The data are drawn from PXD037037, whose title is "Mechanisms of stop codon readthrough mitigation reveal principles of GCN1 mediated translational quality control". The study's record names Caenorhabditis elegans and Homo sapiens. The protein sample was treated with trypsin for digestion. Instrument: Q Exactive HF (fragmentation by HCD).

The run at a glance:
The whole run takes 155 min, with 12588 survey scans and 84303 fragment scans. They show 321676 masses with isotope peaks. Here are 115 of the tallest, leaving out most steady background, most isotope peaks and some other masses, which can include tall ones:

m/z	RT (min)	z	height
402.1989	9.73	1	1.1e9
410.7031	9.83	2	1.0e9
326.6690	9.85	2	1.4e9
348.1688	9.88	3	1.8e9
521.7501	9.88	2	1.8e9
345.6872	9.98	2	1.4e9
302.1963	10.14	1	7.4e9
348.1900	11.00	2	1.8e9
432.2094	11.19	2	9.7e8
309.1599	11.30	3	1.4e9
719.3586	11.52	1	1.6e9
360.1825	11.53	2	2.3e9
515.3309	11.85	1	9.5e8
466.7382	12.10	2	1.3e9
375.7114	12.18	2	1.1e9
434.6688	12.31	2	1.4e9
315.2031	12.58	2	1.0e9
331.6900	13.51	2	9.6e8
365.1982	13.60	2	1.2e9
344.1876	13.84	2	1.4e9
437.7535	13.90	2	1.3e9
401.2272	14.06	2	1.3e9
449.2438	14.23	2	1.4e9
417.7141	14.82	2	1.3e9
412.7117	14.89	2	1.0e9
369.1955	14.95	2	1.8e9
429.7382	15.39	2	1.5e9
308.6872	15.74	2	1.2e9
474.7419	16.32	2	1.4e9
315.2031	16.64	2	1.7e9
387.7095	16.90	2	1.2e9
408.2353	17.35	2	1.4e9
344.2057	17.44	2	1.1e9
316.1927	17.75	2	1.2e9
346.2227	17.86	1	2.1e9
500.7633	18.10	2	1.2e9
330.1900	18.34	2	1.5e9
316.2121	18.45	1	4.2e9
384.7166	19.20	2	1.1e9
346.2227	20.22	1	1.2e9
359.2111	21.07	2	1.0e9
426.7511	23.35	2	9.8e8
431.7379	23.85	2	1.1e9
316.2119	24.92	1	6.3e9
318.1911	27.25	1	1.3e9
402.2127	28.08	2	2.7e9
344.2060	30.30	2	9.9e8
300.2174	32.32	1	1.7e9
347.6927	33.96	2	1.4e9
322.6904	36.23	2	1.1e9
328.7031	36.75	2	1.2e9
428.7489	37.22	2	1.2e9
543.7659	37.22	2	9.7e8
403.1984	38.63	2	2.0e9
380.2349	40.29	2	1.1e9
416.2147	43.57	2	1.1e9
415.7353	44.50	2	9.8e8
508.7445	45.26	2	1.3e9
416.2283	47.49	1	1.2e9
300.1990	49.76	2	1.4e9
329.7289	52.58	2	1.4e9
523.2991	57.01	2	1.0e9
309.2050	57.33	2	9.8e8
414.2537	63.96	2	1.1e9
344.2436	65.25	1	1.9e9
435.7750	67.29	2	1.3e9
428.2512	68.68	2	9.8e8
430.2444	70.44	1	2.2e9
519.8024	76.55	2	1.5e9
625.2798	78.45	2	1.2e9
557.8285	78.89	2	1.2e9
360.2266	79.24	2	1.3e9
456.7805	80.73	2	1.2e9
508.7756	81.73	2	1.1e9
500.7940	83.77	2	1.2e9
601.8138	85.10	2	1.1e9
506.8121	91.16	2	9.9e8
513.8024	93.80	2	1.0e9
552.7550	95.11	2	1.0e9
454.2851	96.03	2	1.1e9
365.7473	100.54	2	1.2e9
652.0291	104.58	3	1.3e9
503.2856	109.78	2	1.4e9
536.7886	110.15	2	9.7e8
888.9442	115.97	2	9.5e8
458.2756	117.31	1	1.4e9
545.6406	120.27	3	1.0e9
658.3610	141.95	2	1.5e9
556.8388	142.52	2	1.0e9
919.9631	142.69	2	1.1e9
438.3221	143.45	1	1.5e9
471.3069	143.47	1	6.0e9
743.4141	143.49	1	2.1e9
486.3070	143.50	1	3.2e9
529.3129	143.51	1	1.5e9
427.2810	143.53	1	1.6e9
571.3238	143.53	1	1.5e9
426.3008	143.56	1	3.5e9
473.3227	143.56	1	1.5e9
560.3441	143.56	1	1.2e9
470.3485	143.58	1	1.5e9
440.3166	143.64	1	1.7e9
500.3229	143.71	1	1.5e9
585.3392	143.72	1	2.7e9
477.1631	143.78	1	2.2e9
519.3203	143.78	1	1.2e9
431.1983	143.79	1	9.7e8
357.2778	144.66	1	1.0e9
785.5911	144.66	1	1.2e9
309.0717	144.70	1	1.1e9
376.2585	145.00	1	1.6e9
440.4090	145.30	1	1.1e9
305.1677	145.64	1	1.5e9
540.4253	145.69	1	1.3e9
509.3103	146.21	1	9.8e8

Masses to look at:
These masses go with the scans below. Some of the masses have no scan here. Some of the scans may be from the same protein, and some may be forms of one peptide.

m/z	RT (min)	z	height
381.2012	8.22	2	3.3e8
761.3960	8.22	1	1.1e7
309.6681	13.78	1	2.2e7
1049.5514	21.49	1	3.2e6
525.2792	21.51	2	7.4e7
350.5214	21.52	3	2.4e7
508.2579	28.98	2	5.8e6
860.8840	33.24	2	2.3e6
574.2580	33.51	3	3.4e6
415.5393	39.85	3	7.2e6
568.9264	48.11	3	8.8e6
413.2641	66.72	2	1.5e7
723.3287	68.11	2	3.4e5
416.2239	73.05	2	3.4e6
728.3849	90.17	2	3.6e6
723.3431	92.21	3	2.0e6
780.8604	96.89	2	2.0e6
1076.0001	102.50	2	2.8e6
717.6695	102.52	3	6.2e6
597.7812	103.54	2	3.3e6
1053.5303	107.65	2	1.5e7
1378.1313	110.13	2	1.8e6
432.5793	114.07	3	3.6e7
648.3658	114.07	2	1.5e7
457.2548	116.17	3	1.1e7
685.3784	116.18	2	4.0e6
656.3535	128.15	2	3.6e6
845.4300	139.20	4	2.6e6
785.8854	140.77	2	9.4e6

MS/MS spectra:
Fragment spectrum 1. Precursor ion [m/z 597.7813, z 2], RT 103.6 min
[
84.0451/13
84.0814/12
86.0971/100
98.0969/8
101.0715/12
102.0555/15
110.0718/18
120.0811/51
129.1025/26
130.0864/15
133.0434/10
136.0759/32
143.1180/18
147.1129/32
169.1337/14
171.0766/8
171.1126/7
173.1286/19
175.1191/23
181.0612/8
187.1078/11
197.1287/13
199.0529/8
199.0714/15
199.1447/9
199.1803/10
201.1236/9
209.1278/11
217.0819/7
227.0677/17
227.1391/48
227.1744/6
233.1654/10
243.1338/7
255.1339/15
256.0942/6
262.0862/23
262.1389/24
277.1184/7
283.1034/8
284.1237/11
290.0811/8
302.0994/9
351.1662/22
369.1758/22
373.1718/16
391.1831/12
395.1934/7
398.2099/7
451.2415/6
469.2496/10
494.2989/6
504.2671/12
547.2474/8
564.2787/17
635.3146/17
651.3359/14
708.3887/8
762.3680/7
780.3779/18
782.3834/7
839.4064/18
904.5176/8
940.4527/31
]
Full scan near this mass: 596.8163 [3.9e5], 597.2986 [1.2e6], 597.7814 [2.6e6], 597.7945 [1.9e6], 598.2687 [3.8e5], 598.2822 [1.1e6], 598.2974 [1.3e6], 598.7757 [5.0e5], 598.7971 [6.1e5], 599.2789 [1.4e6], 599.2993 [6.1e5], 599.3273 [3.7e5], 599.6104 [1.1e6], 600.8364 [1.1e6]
First choice: EDGIEFLEDK
Conf.: 0.99
Fragment annotation: 147.1129 -> y1, 262.1389 -> y2, 391.1831 -> y3, 504.2671 -> y4, 651.3359 -> y5, 780.3779 -> y6, 302.0994 -> b3, 129.1025 -> y1-18, 130.0864 -> y1-17, 373.1718 -> y3-18, 762.3680 -> y6-18, 227.0677 -> b2-18, 102.0555 -> a1, 217.0819 -> a2, 84.0451 -> E-18 immonium, 84.0814 -> K-17 immonium, 86.0971 -> L/I immonium, 120.0811 -> F immonium

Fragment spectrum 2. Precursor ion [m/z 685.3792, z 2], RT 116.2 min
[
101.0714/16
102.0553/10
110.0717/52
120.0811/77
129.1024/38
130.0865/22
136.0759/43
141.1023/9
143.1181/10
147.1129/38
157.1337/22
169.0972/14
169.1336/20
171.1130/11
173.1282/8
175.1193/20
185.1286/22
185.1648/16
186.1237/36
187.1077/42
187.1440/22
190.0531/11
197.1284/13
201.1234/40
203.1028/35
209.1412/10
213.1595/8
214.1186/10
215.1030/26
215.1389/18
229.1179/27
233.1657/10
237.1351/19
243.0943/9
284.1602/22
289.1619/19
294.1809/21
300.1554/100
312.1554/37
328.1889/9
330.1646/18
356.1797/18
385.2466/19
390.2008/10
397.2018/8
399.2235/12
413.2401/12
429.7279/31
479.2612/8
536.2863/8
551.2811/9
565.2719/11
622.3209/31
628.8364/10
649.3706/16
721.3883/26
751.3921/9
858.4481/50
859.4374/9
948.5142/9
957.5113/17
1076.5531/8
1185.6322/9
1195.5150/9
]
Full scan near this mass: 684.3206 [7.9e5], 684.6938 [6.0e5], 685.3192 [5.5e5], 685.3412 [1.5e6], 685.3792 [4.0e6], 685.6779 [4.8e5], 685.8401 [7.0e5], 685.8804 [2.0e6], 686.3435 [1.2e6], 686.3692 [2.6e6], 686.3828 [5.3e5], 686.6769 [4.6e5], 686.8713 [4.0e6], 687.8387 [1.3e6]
First choice: IADLVHVAEQFK
Conf.: 0.99
Fragment annotation: 147.1129 -> y1, 294.1809 -> y2, 551.2811 -> y4, 622.3209 -> y5, 721.3883 -> y6, 858.4481 -> y7, 429.7279 -> y7^2, 957.5113 -> y8, 479.2612 -> y8^2, 1185.6322 -> y10, 628.8364 -> y11^2, 185.1286 -> b2, 300.1554 -> b3, 413.2401 -> b4, 649.3706 -> b6, 948.5142 -> b9, 129.1024 -> y1-18, 130.0865 -> y1-17, 157.1337 -> a2, 385.2466 -> a4, 143.1181 -> int VA-28, 171.1130 -> int VA, 185.1648 -> int LV-28, 201.1234 -> int DL-28, 209.1412 -> int VH-28, 213.1595 -> int LV, 229.1179 -> int DL, 237.1351 -> int VH, 328.1889 -> int DLV, 399.2235 -> int ADLV, 101.0714 -> Q immonium, 102.0553 -> E immonium, 110.0717 -> H immonium, 120.0811 -> F immonium

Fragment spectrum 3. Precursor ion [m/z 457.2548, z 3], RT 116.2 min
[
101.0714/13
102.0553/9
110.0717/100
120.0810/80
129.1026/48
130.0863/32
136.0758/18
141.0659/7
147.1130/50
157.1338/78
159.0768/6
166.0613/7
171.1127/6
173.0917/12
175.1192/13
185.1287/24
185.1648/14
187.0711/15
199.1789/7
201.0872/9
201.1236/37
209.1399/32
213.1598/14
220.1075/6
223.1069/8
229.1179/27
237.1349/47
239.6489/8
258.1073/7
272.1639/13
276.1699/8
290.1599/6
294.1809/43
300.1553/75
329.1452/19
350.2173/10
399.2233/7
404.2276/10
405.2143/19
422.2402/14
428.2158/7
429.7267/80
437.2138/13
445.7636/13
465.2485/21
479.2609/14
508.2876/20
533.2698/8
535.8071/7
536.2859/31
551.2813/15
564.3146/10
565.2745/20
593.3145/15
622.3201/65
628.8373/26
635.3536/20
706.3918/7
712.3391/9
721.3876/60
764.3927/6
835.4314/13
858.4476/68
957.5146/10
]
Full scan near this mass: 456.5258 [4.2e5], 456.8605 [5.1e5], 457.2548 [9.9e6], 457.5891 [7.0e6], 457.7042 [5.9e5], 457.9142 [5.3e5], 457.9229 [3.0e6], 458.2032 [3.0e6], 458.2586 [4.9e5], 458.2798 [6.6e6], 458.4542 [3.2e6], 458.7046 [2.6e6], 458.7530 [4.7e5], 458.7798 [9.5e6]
The same neutral mass as scan 2, in a different charge state and at about the same time. Shared peaks include that scan's y4, y5, y6, y7, y7^2, y8, y8^2 and y11^2.
First choice: IADLVHVAEQFK
Conf.: 0.99
Fragment annotation: 147.1130 -> y1, 294.1809 -> y2, 422.2402 -> y3, 551.2813 -> y4, 622.3201 -> y5, 721.3876 -> y6, 858.4476 -> y7, 429.7267 -> y7^2, 957.5146 -> y8, 479.2609 -> y8^2, 535.8071 -> y9^2, 593.3145 -> y10^2, 628.8373 -> y11^2, 185.1287 -> b2, 300.1553 -> b3, 129.1026 -> y1-18, 130.0863 -> y1-17, 276.1699 -> y2-18, 404.2276 -> y3-18, 405.2143 -> y3-17, 533.2698 -> y4-18, 157.1338 -> a2, 272.1639 -> a3, 159.0768 -> int AD-28, 171.1127 -> int VA, 173.0917 -> int AE-28, 185.1648 -> int LV-28, 187.0711 -> int AD, 201.0872 -> int AE, 201.1236 -> int DL-28, 209.1399 -> int VH-28, 213.1598 -> int LV, 229.1179 -> int DL, 237.1349 -> int VH, 258.1073 -> int EQ, 329.1452 -> int AEQ, 350.2173 -> int LVH, 399.2233 -> int ADLV, 428.2158 -> int VAEQ, 437.2138 -> int HVAE, 465.2485 -> int DLVH, 101.0714 -> Q immonium, 102.0553 -> E immonium, 110.0717 -> H immonium, 120.0810 -> F immonium

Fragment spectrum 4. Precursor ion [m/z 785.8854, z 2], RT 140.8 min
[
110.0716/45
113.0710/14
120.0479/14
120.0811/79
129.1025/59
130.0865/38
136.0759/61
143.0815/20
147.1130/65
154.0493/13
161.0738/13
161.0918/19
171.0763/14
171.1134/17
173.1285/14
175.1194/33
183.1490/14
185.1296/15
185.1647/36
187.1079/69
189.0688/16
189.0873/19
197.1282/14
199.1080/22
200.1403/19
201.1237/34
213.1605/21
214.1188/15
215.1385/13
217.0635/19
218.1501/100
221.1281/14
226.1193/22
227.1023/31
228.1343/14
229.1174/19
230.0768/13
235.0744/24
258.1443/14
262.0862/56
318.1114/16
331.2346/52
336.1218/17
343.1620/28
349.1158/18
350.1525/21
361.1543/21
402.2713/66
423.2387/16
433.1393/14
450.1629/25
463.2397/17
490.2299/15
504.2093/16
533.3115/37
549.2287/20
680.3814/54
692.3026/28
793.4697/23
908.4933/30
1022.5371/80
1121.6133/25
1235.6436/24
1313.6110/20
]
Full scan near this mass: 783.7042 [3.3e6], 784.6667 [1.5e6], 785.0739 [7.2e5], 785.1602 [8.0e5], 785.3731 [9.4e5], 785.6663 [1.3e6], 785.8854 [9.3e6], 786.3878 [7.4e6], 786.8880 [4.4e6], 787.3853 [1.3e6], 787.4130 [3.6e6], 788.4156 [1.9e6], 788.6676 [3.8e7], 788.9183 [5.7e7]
First choice: TSM[Oxidation]NVNDIFMAIAK
Conf.: 0.99
Fragment annotation: 147.1130 -> y1, 218.1501 -> y2, 331.2346 -> y3, 402.2713 -> y4, 533.3115 -> y5, 680.3814 -> y6, 793.4697 -> y7, 908.4933 -> y8, 1022.5371 -> y9, 1121.6133 -> y10, 1235.6436 -> y11, 189.0873 -> b2, 336.1218 -> b3, 450.1629 -> b4, 549.2287 -> b5, 129.1025 -> y1-18, 130.0865 -> y1-17, 200.1403 -> y2-18, 201.1237 -> y2-17, 171.0763 -> b2-18, 318.1114 -> b3-18, 433.1393 -> b4-17, 161.0918 -> a2, 185.1296 -> int AI, 214.1188 -> int NV, 217.0635 -> int SM[Oxidation]-18, 229.1174 -> int DI, 230.0768 -> int ND, 235.0744 -> int SM[Oxidation], 262.0862 -> int M[Oxidation]N, 343.1620 -> int NDI, 349.1158 -> int SM[Oxidation]N, 350.1525 -> int FMA, 361.1543 -> int M[Oxidation]NV, 463.2397 -> int IFMA, 490.2299 -> int NDIF, 120.0811 -> F immonium

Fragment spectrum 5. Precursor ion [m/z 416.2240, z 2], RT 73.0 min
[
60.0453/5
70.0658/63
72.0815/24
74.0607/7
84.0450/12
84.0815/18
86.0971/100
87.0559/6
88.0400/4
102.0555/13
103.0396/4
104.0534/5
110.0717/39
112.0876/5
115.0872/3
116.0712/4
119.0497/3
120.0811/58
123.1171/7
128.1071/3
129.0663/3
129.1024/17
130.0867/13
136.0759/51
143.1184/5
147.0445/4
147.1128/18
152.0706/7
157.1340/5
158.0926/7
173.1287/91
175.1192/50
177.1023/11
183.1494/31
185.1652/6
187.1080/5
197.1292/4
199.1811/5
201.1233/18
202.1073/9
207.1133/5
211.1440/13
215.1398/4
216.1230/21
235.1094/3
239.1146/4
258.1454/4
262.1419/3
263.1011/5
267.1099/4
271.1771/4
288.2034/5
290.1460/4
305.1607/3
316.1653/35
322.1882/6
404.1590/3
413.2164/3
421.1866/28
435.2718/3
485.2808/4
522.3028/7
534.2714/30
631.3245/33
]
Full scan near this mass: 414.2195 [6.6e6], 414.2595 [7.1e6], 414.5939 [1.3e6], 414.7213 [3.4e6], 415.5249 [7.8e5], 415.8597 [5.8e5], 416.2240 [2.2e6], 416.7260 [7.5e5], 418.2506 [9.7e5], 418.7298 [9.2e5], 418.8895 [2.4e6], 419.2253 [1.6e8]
First choice: SLPLMDR
Conf.: 0.85
Fragment annotation: 175.1192 -> y1, 290.1460 -> y2, 421.1866 -> y3, 534.2714 -> y4, 631.3245 -> y5, 316.1653 -> y5^2, 201.1233 -> b2, 158.0926 -> y1-17, 404.1590 -> y3-17, 60.0453 -> a1, 173.1287 -> a2, 183.1494 -> int LP-28, 211.1440 -> int LP, 70.0658 -> P immonium, 86.0971 -> L/I immonium, 88.0400 -> D immonium, 104.0534 -> M immonium, 112.0876 -> R-17 immonium

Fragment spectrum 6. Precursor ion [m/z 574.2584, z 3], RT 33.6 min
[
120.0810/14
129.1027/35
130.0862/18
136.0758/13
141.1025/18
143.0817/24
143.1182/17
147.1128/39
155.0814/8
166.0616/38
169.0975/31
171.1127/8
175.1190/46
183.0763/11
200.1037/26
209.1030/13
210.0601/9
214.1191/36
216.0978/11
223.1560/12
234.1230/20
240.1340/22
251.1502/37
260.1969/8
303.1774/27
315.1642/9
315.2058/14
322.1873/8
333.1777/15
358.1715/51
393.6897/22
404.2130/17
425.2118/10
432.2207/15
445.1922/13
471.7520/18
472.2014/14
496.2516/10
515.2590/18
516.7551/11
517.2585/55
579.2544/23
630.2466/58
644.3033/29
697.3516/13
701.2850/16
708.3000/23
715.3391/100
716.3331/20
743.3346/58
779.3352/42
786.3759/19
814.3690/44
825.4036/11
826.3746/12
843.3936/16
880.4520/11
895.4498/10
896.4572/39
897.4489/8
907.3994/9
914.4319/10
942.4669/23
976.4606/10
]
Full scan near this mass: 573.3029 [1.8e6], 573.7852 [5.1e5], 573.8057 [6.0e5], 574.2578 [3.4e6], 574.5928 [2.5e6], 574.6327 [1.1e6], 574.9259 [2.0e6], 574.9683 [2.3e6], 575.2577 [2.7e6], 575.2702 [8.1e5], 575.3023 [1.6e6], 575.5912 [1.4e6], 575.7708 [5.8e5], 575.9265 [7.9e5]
First choice: GDRDEGIAQAEM[Oxidation]EQR
Conf.: 0.99
Fragment annotation: 175.1190 -> y1, 303.1774 -> y2, 432.2207 -> y3, 579.2544 -> y4, 708.3000 -> y5, 779.3352 -> y6, 907.3994 -> y7, 630.2466 -> b6, 743.3346 -> b7, 814.3690 -> b8, 515.2590 -> y4-64, 644.3033 -> y5-64, 843.3936 -> y7-64, 445.1922 -> y7-18^2, 914.4319 -> y8-64, 701.2850 -> b13-17^2, 715.3391 -> a7, 786.3759 -> a8

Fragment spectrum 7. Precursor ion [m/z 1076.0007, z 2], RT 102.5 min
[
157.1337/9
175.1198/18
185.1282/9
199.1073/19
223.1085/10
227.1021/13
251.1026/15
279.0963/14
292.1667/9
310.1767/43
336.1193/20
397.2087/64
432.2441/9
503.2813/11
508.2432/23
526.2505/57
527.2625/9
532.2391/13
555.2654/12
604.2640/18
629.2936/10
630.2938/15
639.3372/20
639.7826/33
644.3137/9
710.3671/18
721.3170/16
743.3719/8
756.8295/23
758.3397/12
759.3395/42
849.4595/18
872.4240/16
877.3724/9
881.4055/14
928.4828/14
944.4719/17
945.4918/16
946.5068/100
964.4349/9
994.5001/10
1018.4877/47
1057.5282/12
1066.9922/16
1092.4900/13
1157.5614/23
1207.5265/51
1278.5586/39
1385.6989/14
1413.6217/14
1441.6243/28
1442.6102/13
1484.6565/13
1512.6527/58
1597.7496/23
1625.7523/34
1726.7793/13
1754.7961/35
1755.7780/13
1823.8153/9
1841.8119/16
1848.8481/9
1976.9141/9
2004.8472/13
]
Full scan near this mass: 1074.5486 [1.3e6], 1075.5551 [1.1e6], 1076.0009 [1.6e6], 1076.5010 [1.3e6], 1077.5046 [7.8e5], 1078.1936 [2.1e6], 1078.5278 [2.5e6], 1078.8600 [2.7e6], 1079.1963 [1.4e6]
First choice: DYGITREEQDAYAIESYK
Conf.: 0.99
Fragment annotation: 310.1767 -> y2, 397.2087 -> y3, 526.2505 -> y4, 639.3372 -> y5, 710.3671 -> y6, 944.4719 -> y8, 1018.4877 -> y17^2, 279.0963 -> b2, 336.1193 -> b3, 964.4349 -> b8, 1092.4900 -> b9, 1207.5265 -> b10, 604.2640 -> b10^2, 1278.5586 -> b11, 639.7826 -> b11^2, 1441.6243 -> b12, 721.3170 -> b12^2, 1512.6527 -> b13, 756.8295 -> b13^2, 1625.7523 -> b14, 1754.7961 -> b15, 1841.8119 -> b16, 2004.8472 -> b17, 292.1667 -> y2-18, 508.2432 -> y4-18, 532.2391 -> b5-18, 1823.8153 -> b16-18, 251.1026 -> a2, 1413.6217 -> a12, 1484.6565 -> a13, 1597.7496 -> a14, 1066.9922 -> p-18^2, 157.1337 -> int AI-28, 185.1282 -> int AI

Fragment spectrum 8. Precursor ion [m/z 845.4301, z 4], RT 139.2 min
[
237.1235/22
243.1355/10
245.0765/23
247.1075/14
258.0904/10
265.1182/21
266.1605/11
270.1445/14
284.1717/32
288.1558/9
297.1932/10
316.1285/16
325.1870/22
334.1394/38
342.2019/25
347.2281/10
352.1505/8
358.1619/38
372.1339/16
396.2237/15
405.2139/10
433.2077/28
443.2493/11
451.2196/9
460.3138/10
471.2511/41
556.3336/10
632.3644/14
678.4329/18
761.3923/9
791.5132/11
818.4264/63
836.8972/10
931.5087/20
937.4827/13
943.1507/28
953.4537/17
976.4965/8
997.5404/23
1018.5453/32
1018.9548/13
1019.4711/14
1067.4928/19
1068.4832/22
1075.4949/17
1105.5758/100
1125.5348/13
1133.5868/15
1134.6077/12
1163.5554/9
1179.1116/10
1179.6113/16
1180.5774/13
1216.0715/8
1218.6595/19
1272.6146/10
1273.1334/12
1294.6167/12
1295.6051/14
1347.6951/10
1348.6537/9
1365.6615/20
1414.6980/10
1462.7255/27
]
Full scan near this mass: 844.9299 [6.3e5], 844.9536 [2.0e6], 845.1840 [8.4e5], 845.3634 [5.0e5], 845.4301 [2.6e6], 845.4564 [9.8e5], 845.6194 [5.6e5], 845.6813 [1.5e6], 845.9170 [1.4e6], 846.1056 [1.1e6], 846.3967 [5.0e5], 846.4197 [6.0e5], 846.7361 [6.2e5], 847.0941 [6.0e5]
First choice: YTSVVPC[Carbamidomethyl]NVFGPHDNYNLQSGHVLPALIHK with an M+2 precursor
Conf.: 0.65
Runners-up: YTSVVPC[Carbamidomethyl]N[Deamidated]VFGPHDNYNLQSGHVLPALIHK with an M+1 precursor 0.25
The 1 Da shift has two readings: isotope or deamidation.
Fragment annotation for the first candidate: 284.1717 -> y2, 678.4329 -> y6, 791.5132 -> y7, 1105.5758 -> y20^2, 1179.1116 -> y21^2, 265.1182 -> b2, 352.1505 -> b3, 451.2196 -> b4, 266.1605 -> y2-18, 247.1075 -> b2-18, 334.1394 -> b3-18, 433.2077 -> b4-18, 237.1235 -> a2, 270.1445 -> int TSV-18, 288.1558 -> int TSV, 372.1339 -> int PC[Carbamidomethyl]N, 1179.6113 -> y21^2 isotope

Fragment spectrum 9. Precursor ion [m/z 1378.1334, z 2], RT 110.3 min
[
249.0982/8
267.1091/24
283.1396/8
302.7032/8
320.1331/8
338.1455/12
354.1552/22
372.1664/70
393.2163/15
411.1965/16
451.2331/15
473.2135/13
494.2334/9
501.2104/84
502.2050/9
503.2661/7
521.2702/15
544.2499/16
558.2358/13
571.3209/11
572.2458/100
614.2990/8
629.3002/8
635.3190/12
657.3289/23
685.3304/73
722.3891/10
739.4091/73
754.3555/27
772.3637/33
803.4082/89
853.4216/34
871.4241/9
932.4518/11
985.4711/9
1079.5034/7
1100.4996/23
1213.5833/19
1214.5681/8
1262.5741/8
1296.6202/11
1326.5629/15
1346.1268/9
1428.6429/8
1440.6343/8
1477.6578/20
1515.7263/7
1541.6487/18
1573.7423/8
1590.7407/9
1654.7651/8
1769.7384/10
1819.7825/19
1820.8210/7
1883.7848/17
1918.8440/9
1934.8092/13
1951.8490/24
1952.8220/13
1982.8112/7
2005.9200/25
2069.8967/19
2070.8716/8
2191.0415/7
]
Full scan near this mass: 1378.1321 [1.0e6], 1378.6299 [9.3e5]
First choice: AYHEALSVNDITNSC[Carbamidomethyl]FEPANQM[Oxidation]VK with an M+1 precursor
Conf.: 0.99
Fragment annotation: 393.2163 -> y3, 521.2702 -> y4, 635.3190 -> y5, 803.4082 -> y7, 932.4518 -> y8, 1079.5034 -> y9, 1326.5629 -> y11, 1440.6343 -> y12, 1654.7651 -> y14, 2069.8967 -> y18, 372.1664 -> b3, 501.2104 -> b4, 572.2458 -> b5, 685.3304 -> b6, 772.3637 -> b7, 871.4241 -> b8, 985.4711 -> b9, 1100.4996 -> b10, 1213.5833 -> b11, 1515.7263 -> b14, 1951.8490 -> b17, 503.2661 -> y4-18, 571.3209 -> y5-64, 739.4091 -> y7-64, 1262.5741 -> y11-64, 2005.9200 -> y18-64, 354.1552 -> b3-18, 754.3555 -> b7-18, 853.4216 -> b8-18, 1296.6202 -> b12-18, 1934.8092 -> b17-17, 473.2135 -> a4, 544.2499 -> a5, 249.0982 -> int HE-18, 267.1091 -> int HE, 283.1396 -> int PAN, 320.1331 -> int HEA-18, 338.1455 -> int HEA, 411.1965 -> int PANQ, 451.2331 -> int HEAL, 558.2358 -> int PANQM[Oxidation]

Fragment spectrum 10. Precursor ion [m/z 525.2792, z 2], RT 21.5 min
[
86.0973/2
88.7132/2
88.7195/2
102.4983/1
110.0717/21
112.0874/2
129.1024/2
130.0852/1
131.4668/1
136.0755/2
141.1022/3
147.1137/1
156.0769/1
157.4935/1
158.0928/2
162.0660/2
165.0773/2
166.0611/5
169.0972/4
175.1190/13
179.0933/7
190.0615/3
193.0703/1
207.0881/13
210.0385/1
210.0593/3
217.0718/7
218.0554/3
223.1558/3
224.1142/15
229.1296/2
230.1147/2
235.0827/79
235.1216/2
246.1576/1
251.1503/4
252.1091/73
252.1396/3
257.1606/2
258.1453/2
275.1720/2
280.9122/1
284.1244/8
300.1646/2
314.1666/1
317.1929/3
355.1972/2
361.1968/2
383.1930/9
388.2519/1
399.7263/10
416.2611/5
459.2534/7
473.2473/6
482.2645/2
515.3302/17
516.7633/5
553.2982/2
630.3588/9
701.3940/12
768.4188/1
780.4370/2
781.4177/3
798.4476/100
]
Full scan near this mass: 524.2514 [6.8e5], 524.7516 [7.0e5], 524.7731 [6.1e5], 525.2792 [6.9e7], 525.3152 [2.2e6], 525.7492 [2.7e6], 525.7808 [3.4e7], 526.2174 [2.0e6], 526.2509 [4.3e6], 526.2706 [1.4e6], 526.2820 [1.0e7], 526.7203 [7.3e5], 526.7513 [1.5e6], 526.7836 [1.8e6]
First choice: NHPADVVAAR
Conf.: 0.99
Fragment annotation: 175.1190 -> y1, 246.1576 -> y2, 317.1929 -> y3, 416.2611 -> y4, 515.3302 -> y5, 630.3588 -> y6, 701.3940 -> y7, 798.4476 -> y8, 399.7263 -> y8^2, 252.1091 -> b2, 158.0928 -> y1-17, 229.1296 -> y2-17, 300.1646 -> y3-17, 780.4370 -> y8-18, 781.4177 -> y8-17, 459.2534 -> y9-18^2, 235.0827 -> b2-17, 224.1142 -> a2, 516.7633 -> p-17^2, 141.1022 -> int PA-28, 169.0972 -> int PA, 284.1244 -> int PAD, 383.1930 -> int PADV, 482.2645 -> int PADVV, 553.2982 -> int PADVVA, 110.0717 -> H immonium, 112.0874 -> R-17 immonium

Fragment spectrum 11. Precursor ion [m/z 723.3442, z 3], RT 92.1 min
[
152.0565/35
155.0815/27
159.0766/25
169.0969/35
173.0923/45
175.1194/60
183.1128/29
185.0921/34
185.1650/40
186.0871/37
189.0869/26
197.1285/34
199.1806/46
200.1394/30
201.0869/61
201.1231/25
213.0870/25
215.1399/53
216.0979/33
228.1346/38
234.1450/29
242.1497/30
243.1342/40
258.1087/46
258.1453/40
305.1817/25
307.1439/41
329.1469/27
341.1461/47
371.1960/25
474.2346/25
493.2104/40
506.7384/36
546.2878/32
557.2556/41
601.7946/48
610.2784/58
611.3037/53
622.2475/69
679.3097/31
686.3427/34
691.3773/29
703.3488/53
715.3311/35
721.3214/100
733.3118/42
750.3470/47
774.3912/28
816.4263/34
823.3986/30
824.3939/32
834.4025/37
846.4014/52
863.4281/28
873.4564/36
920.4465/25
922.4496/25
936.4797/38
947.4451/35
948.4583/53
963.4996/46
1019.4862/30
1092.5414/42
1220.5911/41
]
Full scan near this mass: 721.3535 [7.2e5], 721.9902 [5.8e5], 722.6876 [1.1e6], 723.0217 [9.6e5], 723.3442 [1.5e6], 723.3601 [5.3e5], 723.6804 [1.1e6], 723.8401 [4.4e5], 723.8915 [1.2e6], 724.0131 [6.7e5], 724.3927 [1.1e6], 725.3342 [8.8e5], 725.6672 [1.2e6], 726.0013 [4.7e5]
First choice: TSASRDDLTTTANLVEDAC[Carbamidomethyl]K
Conf.: 0.99
Fragment annotation: 307.1439 -> y2, 493.2104 -> y4, 622.2475 -> y5, 721.3214 -> y6, 834.4025 -> y7, 948.4583 -> y8, 1019.4862 -> y9, 611.3037 -> y11^2, 189.0869 -> b2, 733.3118 -> b7, 846.4014 -> b8, 947.4451 -> b9, 1220.5911 -> b12, 824.3939 -> y15-18^2, 329.1469 -> b4-18, 601.7946 -> b12-18^2, 922.4496 -> b18-18^2
Likely interfering peptide: EALENASTNAEVLNVM[Oxidation]GTASK (3+, m/z 722.35): 201.0869 -> b2, 234.1450 -> y2, 305.1817 -> y3, 557.2556 -> b5, 715.3311 -> b7, 823.3986 -> y8, 936.4797 -> y9

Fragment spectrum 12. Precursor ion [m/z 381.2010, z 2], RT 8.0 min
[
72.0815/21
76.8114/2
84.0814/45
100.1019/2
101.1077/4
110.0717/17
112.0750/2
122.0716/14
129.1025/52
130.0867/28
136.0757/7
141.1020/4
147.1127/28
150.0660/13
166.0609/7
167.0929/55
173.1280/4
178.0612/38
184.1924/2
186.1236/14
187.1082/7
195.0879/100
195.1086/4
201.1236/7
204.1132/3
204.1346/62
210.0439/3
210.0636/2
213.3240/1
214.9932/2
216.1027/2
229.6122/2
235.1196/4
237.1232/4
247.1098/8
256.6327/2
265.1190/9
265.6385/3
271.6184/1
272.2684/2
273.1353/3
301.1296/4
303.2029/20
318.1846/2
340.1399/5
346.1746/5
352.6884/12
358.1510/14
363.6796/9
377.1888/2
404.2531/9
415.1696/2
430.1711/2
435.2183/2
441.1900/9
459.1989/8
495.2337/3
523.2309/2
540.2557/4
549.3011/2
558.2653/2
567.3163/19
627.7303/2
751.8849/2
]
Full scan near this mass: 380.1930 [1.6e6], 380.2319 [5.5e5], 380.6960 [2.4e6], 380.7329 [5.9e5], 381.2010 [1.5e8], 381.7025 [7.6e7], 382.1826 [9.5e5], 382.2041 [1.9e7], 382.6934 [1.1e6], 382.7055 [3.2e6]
First choice: GHYTVGK
Conf.: 0.99
Fragment annotation: 147.1127 -> y1, 204.1346 -> y2, 303.2029 -> y3, 404.2531 -> y4, 567.3163 -> y5, 352.6884 -> y6^2, 195.0879 -> b2, 358.1510 -> b3, 459.1989 -> b4, 558.2653 -> b5, 129.1025 -> y1-18, 130.0867 -> y1-17, 186.1236 -> y2-18, 187.1082 -> y2-17, 549.3011 -> y5-18, 340.1399 -> b3-18, 441.1900 -> b4-18, 540.2557 -> b5-18, 167.0929 -> a2, 173.1280 -> int TV-28, 201.1236 -> int TV, 237.1232 -> int YT-28, 247.1098 -> int YT-18, 265.1190 -> int YT, 273.1353 -> int HY-28, 301.1296 -> int HY, 72.0815 -> V immonium, 84.0814 -> K-17 immonium, 101.1077 -> K immonium, 110.0717 -> H immonium, 136.0757 -> Y immonium

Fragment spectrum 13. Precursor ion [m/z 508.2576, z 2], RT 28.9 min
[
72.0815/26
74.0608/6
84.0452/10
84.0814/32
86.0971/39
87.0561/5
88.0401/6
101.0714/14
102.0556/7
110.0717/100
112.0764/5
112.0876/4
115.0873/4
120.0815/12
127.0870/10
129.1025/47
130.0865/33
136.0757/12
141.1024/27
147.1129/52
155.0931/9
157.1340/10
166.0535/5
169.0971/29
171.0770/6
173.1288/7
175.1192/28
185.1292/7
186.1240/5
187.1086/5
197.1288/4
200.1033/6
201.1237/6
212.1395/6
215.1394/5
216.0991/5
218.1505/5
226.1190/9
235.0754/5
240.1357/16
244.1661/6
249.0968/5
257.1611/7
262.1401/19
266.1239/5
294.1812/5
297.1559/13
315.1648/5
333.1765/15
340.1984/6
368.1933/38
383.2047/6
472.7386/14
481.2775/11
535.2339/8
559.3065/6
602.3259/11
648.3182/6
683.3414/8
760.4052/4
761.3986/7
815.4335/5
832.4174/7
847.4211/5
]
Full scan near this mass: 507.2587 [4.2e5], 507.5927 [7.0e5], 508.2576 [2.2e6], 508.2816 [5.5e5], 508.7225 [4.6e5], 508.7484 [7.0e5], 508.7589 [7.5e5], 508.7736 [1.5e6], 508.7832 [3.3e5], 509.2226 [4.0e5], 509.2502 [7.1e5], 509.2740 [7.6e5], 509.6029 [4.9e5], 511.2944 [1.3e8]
First choice: [Gln->pyro-Glu]-QKQLSDGEK
Conf.: 0.98
Fragment annotation: 147.1129 -> y1, 333.1765 -> y3, 535.2339 -> y5, 648.3182 -> y6, 240.1357 -> b2, 368.1933 -> b3, 481.2775 -> b4, 683.3414 -> b6, 129.1025 -> y1-18, 130.0865 -> y1-17, 315.1648 -> y3-18, 84.0452 -> a1, 212.1395 -> a2, 340.1984 -> a3, 84.0814 -> K-17 immonium, 86.0971 -> L/I immonium, 88.0401 -> D immonium, 101.0714 -> Q immonium, 102.0556 -> E immonium

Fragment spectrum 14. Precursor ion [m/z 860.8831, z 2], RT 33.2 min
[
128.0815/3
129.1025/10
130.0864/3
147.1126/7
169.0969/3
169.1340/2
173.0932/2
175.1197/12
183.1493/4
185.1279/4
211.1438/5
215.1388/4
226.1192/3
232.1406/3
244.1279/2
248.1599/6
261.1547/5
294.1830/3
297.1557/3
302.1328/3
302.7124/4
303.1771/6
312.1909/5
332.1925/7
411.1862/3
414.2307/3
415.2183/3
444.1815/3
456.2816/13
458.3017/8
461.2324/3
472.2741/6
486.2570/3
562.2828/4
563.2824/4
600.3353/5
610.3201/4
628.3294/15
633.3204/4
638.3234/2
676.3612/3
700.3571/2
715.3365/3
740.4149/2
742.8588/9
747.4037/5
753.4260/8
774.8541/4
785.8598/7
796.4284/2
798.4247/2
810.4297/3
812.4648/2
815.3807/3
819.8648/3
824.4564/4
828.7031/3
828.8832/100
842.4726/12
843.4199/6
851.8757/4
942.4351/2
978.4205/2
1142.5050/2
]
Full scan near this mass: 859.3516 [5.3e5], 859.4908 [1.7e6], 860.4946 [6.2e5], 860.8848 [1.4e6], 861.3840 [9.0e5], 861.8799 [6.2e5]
First choice: GDRDEGIAQAEM[Oxidation]EQR
Conf.: 0.90
Fragment annotation: 175.1197 -> y1, 303.1771 -> y2, 978.4205 -> y8, 774.8541 -> y13^2, 444.1815 -> b4, 942.4351 -> b9, 1142.5050 -> b11, 715.3365 -> y6-64, 742.8588 -> y13-64^2, 828.8832 -> p-64^2, 851.8757 -> p-18^2

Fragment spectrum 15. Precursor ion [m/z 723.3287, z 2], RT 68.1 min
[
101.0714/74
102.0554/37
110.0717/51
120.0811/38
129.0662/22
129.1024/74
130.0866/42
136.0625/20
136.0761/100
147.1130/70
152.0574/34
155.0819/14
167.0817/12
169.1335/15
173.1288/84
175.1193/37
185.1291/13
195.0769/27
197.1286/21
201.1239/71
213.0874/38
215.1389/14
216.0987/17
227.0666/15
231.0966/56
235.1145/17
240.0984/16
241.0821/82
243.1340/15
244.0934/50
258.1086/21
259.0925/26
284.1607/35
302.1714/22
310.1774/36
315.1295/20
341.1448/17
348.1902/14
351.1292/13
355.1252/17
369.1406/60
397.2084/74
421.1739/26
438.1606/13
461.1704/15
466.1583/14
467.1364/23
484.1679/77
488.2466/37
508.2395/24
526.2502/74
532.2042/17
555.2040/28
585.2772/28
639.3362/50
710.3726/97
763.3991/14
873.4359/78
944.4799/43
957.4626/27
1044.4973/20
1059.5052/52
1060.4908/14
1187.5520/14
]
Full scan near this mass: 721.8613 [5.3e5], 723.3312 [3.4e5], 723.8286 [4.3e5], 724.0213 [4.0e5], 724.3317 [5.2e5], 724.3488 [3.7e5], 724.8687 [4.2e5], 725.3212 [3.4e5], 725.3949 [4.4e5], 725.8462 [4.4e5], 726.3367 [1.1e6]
Compared with scan 7, this peptide measures about 705.34 Da lighter. Shared peaks include scan 7's y2, y3, y4, y5, y6 and y8. Moved by the same mass: scan 7's b8 to 259.0925 (b2 here).
First choice: EEQDAYAIESYK
Conf.: 0.99
Fragment annotation: 147.1130 -> y1, 310.1774 -> y2, 397.2084 -> y3, 526.2502 -> y4, 639.3362 -> y5, 710.3726 -> y6, 873.4359 -> y7, 944.4799 -> y8, 1059.5052 -> y9, 1187.5520 -> y10, 259.0925 -> b2, 129.1024 -> y1-18, 130.0866 -> y1-17, 508.2395 -> y4-18, 585.2772 -> y10-18^2, 241.0821 -> b2-18, 369.1406 -> b3-18, 484.1679 -> b4-18, 555.2040 -> b5-18, 102.0554 -> a1, 231.0966 -> a2, 185.1291 -> int AI, 215.1389 -> int IE-28, 216.0987 -> int QD-28, 240.0984 -> int EQ-18, 243.1340 -> int IE, 244.0934 -> int QD, 258.1086 -> int EQ, 315.1295 -> int QDA, 348.1902 -> int YAI, 421.1739 -> int DAYA, 101.0714 -> Q immonium, 136.0761 -> Y immonium

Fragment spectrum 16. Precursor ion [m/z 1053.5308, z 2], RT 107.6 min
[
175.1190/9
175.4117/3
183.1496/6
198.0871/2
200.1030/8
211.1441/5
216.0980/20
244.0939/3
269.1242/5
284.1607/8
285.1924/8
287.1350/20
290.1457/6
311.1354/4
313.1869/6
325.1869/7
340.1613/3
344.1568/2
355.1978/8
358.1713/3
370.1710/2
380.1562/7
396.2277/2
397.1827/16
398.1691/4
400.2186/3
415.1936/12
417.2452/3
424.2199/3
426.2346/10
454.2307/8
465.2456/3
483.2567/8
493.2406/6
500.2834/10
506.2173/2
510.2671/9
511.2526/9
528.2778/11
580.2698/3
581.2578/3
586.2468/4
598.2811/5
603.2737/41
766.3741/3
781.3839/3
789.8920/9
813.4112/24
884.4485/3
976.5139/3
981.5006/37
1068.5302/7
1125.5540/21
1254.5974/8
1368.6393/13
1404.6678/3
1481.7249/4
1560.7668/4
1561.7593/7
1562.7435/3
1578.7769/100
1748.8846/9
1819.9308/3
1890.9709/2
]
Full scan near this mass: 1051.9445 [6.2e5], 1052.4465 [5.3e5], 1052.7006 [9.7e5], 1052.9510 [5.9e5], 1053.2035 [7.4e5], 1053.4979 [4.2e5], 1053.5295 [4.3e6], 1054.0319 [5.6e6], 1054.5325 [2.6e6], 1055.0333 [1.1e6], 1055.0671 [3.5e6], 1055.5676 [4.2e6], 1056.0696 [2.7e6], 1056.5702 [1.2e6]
First choice: SQAAGLPLNEGSPAPLPSEDR
Conf.: 0.99
Fragment annotation: 175.1190 -> y1, 290.1457 -> y2, 506.2173 -> y4, 603.2737 -> y5, 813.4112 -> y7, 884.4485 -> y8, 1068.5302 -> y10, 1254.5974 -> y12, 1368.6393 -> y13, 1481.7249 -> y14, 1578.7769 -> y15, 789.8920 -> y15^2, 1748.8846 -> y17, 1819.9308 -> y18, 1890.9709 -> y19, 216.0980 -> b2, 287.1350 -> b3, 358.1713 -> b4, 415.1936 -> b5, 528.2778 -> b6, 981.5006 -> b10, 1125.5540 -> b12, 586.2468 -> y5-17, 1560.7668 -> y15-18, 1561.7593 -> y15-17, 781.3839 -> y15-17^2, 198.0871 -> b2-18, 269.1242 -> b3-18, 340.1613 -> b4-18, 397.1827 -> b5-18, 398.1691 -> b5-17, 510.2671 -> b6-18, 511.2526 -> b6-17, 500.2834 -> a6, 183.1496 -> int LP-28, 200.1030 -> int QA, 211.1441 -> int LP, 244.0939 -> int NE, 313.1869 -> int AAGL, 325.1869 -> int PLN, 454.2307 -> int PLNE, 598.2811 -> int PLNEGS

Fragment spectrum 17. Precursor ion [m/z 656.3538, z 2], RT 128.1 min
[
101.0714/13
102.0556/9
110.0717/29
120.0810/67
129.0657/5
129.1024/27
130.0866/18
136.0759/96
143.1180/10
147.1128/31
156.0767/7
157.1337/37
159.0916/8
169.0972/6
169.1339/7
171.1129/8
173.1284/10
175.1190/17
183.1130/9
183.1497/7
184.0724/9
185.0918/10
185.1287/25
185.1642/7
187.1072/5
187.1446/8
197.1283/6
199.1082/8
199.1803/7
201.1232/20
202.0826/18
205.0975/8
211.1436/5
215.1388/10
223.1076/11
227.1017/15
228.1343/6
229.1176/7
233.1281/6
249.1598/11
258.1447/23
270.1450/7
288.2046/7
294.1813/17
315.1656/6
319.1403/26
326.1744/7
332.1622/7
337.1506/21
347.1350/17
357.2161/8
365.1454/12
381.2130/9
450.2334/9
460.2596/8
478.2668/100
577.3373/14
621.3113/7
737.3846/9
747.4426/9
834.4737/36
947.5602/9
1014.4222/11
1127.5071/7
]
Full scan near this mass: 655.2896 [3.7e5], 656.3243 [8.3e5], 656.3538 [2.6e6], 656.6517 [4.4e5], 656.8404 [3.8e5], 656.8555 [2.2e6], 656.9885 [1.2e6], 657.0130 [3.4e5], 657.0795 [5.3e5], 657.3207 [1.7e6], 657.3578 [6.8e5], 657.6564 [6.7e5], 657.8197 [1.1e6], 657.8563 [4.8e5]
First choice: GGSYISGIVPSFK
Conf.: 0.99
Fragment annotation: 147.1128 -> y1, 294.1813 -> y2, 381.2130 -> y3, 478.2668 -> y4, 577.3373 -> y5, 747.4426 -> y7, 834.4737 -> y8, 947.5602 -> y9, 202.0826 -> b3, 365.1454 -> b4, 129.1024 -> y1-18, 130.0866 -> y1-17, 460.2596 -> y4-18, 184.0724 -> b3-18, 347.1350 -> b4-18, 337.1506 -> a4, 143.1180 -> int GI-28, 169.1339 -> int VP-28, 171.1129 -> int GI, 173.1284 -> int IS-28, 183.1130 -> int IS-18, 185.0918 -> int PS, 197.1283 -> int VP, 201.1232 -> int IS, 258.1447 -> int ISG, 332.1622 -> int PSF, 357.2161 -> int SGIV, 120.0810 -> F immonium, 136.0759 -> Y immonium

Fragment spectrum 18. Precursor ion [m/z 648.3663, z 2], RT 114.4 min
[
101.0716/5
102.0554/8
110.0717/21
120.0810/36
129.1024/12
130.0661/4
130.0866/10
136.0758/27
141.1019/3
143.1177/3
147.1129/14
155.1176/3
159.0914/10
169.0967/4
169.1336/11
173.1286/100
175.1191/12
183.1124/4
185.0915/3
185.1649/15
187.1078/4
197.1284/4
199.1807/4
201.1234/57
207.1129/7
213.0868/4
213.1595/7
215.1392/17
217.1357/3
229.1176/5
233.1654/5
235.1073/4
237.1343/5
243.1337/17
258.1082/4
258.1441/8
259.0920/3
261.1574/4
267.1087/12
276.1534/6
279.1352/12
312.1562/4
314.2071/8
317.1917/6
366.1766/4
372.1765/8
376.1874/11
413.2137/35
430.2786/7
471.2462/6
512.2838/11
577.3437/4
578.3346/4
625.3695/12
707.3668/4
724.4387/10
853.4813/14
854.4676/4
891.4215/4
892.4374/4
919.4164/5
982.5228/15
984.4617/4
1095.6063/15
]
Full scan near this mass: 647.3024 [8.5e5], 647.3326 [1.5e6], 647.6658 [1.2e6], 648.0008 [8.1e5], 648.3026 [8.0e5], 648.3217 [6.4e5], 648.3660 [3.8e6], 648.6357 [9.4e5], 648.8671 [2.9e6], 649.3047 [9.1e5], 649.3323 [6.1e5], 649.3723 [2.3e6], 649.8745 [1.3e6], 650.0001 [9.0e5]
First choice: SILEEVLVHEK
Conf.: 0.99
Fragment annotation: 147.1129 -> y1, 276.1534 -> y2, 413.2137 -> y3, 512.2838 -> y4, 625.3695 -> y5, 724.4387 -> y6, 853.4813 -> y7, 982.5228 -> y8, 1095.6063 -> y9, 201.1234 -> b2, 314.2071 -> b3, 129.1024 -> y1-18, 130.0866 -> y1-17, 258.1441 -> y2-18, 183.1124 -> b2-18, 173.1286 -> a2, 185.1649 -> int VL-28, 213.1595 -> int VL, 215.1392 -> int LE-28, 229.1176 -> int EV, 237.1343 -> int VH, 243.1337 -> int LE, 259.0920 -> int EE, 267.1087 -> int HE, 366.1766 -> int VHE, 372.1765 -> int LEE, 471.2462 -> int LEEV, 102.0554 -> E immonium, 110.0717 -> H immonium

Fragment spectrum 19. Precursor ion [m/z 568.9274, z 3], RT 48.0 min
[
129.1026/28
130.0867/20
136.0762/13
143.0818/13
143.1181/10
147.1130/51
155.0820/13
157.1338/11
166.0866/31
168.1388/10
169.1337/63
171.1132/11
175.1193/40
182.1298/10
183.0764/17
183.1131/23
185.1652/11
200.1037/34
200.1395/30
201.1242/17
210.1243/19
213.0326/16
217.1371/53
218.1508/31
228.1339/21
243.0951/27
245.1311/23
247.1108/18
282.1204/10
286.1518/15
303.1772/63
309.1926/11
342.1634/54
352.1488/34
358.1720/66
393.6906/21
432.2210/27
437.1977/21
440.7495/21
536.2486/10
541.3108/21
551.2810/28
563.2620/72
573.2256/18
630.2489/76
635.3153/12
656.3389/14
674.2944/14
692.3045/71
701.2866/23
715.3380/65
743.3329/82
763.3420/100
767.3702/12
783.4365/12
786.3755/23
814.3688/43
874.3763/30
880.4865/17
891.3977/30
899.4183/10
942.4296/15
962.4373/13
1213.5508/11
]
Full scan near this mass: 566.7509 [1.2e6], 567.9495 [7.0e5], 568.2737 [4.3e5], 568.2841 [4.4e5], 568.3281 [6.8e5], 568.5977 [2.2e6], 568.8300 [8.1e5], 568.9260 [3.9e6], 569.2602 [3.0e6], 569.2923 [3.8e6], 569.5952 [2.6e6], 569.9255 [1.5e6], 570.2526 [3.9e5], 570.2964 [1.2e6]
Against scan 14, this peptide measures about 15.99 Da lighter. Shared peaks include scan 14's b9, y1 and y2. Shifted by that mass: scan 14's y8 to 962.4373.
First choice: GDRDEGIAQAEMEQR
Conf.: 0.99
Fragment annotation: 175.1193 -> y1, 303.1772 -> y2, 432.2210 -> y3, 563.2620 -> y4, 692.3045 -> y5, 763.3420 -> y6, 891.3977 -> y7, 962.4373 -> y8, 573.2256 -> b5, 630.2489 -> b6, 743.3329 -> b7, 814.3688 -> b8, 942.4296 -> b9, 286.1518 -> y2-17, 674.2944 -> y5-18, 874.3763 -> y7-17, 437.1977 -> y7-18^2, 715.3380 -> a7, 786.3755 -> a8

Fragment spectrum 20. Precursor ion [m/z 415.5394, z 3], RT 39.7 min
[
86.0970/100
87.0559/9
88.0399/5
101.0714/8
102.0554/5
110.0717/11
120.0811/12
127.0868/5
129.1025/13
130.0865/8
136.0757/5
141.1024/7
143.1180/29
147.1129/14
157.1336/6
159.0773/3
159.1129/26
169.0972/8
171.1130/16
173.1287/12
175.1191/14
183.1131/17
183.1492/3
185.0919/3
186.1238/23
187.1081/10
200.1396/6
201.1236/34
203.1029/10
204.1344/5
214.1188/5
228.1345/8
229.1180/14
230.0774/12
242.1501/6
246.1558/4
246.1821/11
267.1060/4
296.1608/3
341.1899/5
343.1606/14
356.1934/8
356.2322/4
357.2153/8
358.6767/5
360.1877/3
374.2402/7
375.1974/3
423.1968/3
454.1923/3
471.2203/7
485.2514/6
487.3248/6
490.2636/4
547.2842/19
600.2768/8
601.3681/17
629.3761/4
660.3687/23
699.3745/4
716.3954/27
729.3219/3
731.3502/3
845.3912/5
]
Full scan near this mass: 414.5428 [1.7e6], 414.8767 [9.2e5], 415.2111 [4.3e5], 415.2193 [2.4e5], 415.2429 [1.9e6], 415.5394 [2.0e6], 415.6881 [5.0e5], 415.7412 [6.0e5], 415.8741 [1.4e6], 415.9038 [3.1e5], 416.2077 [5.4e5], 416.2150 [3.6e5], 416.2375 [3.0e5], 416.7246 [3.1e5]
First choice: NVSVNFNEHGK
Conf.: 0.90
Fragment annotation: 147.1129 -> y1, 204.1344 -> y2, 341.1899 -> y3, 731.3502 -> y6, 845.3912 -> y7, 423.1968 -> y7^2, 214.1188 -> b2, 129.1025 -> y1-18, 130.0865 -> y1-17, 187.1081 -> y2-17, 87.0559 -> a1, 186.1238 -> a2, 102.0554 -> E immonium, 110.0717 -> H immonium, 120.0811 -> F immonium

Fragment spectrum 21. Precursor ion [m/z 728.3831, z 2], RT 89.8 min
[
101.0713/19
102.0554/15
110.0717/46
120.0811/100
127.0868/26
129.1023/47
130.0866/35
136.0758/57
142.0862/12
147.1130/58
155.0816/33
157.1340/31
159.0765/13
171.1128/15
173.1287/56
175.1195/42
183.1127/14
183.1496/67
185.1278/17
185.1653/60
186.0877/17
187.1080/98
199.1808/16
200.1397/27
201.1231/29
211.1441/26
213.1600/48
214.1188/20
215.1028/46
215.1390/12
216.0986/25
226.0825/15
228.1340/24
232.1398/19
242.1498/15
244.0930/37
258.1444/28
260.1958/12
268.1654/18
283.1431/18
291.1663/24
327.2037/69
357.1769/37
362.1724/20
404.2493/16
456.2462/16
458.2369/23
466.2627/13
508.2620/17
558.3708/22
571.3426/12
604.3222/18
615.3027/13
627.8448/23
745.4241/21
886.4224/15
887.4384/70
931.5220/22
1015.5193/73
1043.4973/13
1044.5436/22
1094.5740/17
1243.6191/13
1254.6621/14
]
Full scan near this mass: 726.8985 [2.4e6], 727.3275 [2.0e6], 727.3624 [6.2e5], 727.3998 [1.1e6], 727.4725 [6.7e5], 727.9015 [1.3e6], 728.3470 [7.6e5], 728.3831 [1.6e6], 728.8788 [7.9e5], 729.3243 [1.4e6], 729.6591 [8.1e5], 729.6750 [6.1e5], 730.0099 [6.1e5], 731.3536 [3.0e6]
First choice: DVFYK[Carboxymethyl]NVQIGSK
Conf.: 0.75
Fragment annotation: 147.1130 -> y1, 291.1663 -> y3, 404.2493 -> y4, 745.4241 -> y7, 931.5220 -> y8, 466.2627 -> y8^2, 1094.5740 -> y9, 215.1028 -> b2, 362.1724 -> b3, 129.1023 -> y1-18, 130.0866 -> y1-17, 187.1080 -> a2, 258.1444 -> int IGS, 101.0713 -> Q immonium, 120.0811 -> F immonium, 136.0758 -> Y immonium

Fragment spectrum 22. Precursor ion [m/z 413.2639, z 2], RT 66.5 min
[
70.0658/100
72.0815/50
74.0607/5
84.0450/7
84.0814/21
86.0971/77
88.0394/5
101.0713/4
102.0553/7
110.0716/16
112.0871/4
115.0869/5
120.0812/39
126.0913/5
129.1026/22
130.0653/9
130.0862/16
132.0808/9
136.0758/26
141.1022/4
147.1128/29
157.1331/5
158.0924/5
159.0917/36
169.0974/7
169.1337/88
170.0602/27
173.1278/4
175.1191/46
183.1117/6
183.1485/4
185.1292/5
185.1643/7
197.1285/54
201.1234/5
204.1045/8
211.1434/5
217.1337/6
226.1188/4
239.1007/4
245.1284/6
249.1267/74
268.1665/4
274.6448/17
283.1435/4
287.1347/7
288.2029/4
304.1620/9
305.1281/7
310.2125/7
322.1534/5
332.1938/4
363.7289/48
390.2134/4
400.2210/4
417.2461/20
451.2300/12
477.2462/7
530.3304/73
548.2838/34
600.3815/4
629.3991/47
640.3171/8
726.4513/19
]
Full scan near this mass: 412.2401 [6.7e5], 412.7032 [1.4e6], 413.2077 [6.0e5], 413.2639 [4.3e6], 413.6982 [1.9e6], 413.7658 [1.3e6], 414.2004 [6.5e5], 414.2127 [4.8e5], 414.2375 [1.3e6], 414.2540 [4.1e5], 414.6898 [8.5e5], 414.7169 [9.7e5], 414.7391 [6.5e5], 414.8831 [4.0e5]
First choice: VPVIIER
Conf.: 0.99
Fragment annotation: 175.1191 -> y1, 304.1620 -> y2, 417.2461 -> y3, 530.3304 -> y4, 629.3991 -> y5, 726.4513 -> y6, 363.7289 -> y6^2, 197.1285 -> b2, 158.0924 -> y1-17, 287.1347 -> y2-17, 400.2210 -> y3-17, 169.1337 -> a2, 310.2125 -> int PVI, 70.0658 -> P immonium, 72.0815 -> V immonium, 84.0450 -> E-18 immonium, 86.0971 -> L/I immonium, 102.0553 -> E immonium, 112.0871 -> R-17 immonium

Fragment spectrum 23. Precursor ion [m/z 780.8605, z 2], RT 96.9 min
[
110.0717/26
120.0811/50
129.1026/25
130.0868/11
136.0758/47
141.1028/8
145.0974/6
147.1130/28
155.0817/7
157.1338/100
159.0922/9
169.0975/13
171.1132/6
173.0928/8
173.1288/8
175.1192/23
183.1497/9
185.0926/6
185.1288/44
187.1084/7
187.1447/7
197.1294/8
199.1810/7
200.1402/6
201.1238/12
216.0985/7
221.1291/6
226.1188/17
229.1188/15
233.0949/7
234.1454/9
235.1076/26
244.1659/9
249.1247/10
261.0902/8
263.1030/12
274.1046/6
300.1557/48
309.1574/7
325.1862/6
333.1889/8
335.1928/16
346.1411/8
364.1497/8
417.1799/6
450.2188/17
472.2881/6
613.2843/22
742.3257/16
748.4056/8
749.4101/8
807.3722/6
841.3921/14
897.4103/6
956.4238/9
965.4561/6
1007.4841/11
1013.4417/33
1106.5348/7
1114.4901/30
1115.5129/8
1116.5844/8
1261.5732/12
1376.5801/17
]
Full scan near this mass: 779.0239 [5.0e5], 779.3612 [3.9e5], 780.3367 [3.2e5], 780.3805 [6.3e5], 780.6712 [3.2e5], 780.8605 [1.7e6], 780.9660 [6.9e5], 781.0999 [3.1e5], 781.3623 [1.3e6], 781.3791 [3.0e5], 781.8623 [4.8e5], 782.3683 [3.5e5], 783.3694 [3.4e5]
First choice: AIDFTGDVEYDTSK
Conf.: 0.99
Fragment annotation: 147.1130 -> y1, 234.1454 -> y2, 335.1928 -> y3, 450.2188 -> y4, 613.2843 -> y5, 742.3257 -> y6, 841.3921 -> y7, 956.4238 -> y8, 1013.4417 -> y9, 1114.4901 -> y10, 1376.5801 -> y12, 185.1288 -> b2, 300.1557 -> b3, 129.1026 -> y1-18, 130.0868 -> y1-17, 157.1338 -> a2, 201.1238 -> int ID-28, 221.1291 -> int FT-28, 229.1188 -> int ID, 235.1076 -> int DF-28, 249.1247 -> int FT, 263.1030 -> int DF, 274.1046 -> int TGD, 346.1411 -> int DFT-18, 364.1497 -> int DFT, 120.0811 -> F immonium, 136.0758 -> Y immonium

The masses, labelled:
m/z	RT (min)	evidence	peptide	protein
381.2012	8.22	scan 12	GHYTVGK	tba-2 (or a close relative)
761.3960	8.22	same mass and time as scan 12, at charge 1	GHYTVGK	tba-2 (or a close relative)
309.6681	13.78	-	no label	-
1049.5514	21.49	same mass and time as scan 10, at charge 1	NHPADVVAAR	cht-1
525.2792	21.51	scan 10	NHPADVVAAR	cht-1
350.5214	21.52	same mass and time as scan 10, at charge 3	NHPADVVAAR	cht-1
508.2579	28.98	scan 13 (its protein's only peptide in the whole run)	[Gln->pyro-Glu]-QKQLSDGEK	CHRNB3 (rests on one peptide)
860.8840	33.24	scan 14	GDRDEGIAQAEM[Oxidation]EQR	Mitochondrial import inner membrane translocase subunit Tim21 (Q9TXR7)
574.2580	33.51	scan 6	GDRDEGIAQAEM[Oxidation]EQR	Mitochondrial import inner membrane translocase subunit Tim21 (Q9TXR7)
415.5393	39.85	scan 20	NVSVNFNEHGK	aly-1
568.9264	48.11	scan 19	GDRDEGIAQAEMEQR	Mitochondrial import inner membrane translocase subunit Tim21 (Q9TXR7)
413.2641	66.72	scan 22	VPVIIER	lgg-2
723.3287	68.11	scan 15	EEQDAYAIESYK	Acetyl-CoA C-acetyltransferase (Q22101)
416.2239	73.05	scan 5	SLPLMDR	lgg-2
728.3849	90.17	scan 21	DVFYK[Carboxymethyl]NVQIGSK (uncertain)	lbp-2, if the peptide is right
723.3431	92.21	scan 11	TSASRDDLTTTANLVEDAC[Carbamidomethyl]K	npp-13
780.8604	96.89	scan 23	AIDFTGDVEYDTSK	ger-1
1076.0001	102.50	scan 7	DYGITREEQDAYAIESYK	Acetyl-CoA C-acetyltransferase (Q22101)
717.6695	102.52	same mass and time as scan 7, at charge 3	DYGITREEQDAYAIESYK	Acetyl-CoA C-acetyltransferase (Q22101)
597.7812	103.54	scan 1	EDGIEFLEDK	npl-4.1 (or a close relative)
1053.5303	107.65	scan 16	SQAAGLPLNEGSPAPLPSEDR	mrpl-12
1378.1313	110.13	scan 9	AYHEALSVNDITNSC[Carbamidomethyl]FEPANQM[Oxidation]VK with an M+1 precursor	a variant or close relative of tba-2
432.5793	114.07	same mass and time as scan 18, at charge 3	SILEEVLVHEK	Mitochondrial import inner membrane translocase subunit Tim21 (Q9TXR7)
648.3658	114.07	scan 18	SILEEVLVHEK	Mitochondrial import inner membrane translocase subunit Tim21 (Q9TXR7)
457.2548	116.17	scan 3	IADLVHVAEQFK	npp-13
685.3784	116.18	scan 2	IADLVHVAEQFK	npp-13
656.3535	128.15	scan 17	GGSYISGIVPSFK	lgg-2
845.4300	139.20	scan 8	YTSVVPC[Carbamidomethyl]NVFGPHDNYNLQSGHVLPALIHK with an M+2 precursor (uncertain)	ger-1
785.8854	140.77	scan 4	TSM[Oxidation]NVNDIFMAIAK	rab-5

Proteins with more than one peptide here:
- Scans 2, 3 and 11: 2 peptides of Nuclear pore protein (npp-13, Q9BKT9). These scans cover residues 222-241 and 630-641 of its 787 residues.
- Scans 5, 17 and 22: 3 peptides of Protein lgg-2 (lgg-2, Q23536). These scans cover residues 6-18, 41-47 and 53-59 of its 130 residues.
- Scans 6, 14, 18 and 19: 2 peptides of Mitochondrial import inner membrane translocase subunit Tim21 (CELE_F56B3.11, Q9TXR7). These scans cover residues 54-64 and 172-186 of its 213 residues.
- Scans 7 and 15: 2 peptides of Acetyl-CoA C-acetyltransferase (CELE_T02G5.7, Q22101). These scans cover residues 167-184 of its 390 residues.
- Scans 8 and 23: 2 peptides of GDP-L-fucose synthase (ger-1, G5EER4). These scans cover residues 159-188 and 256-269 of its 315 residues.
- Scans 9 and 12: 2 peptides of Tubulin alpha-2 chain (tba-2, P34690) or of its close relatives.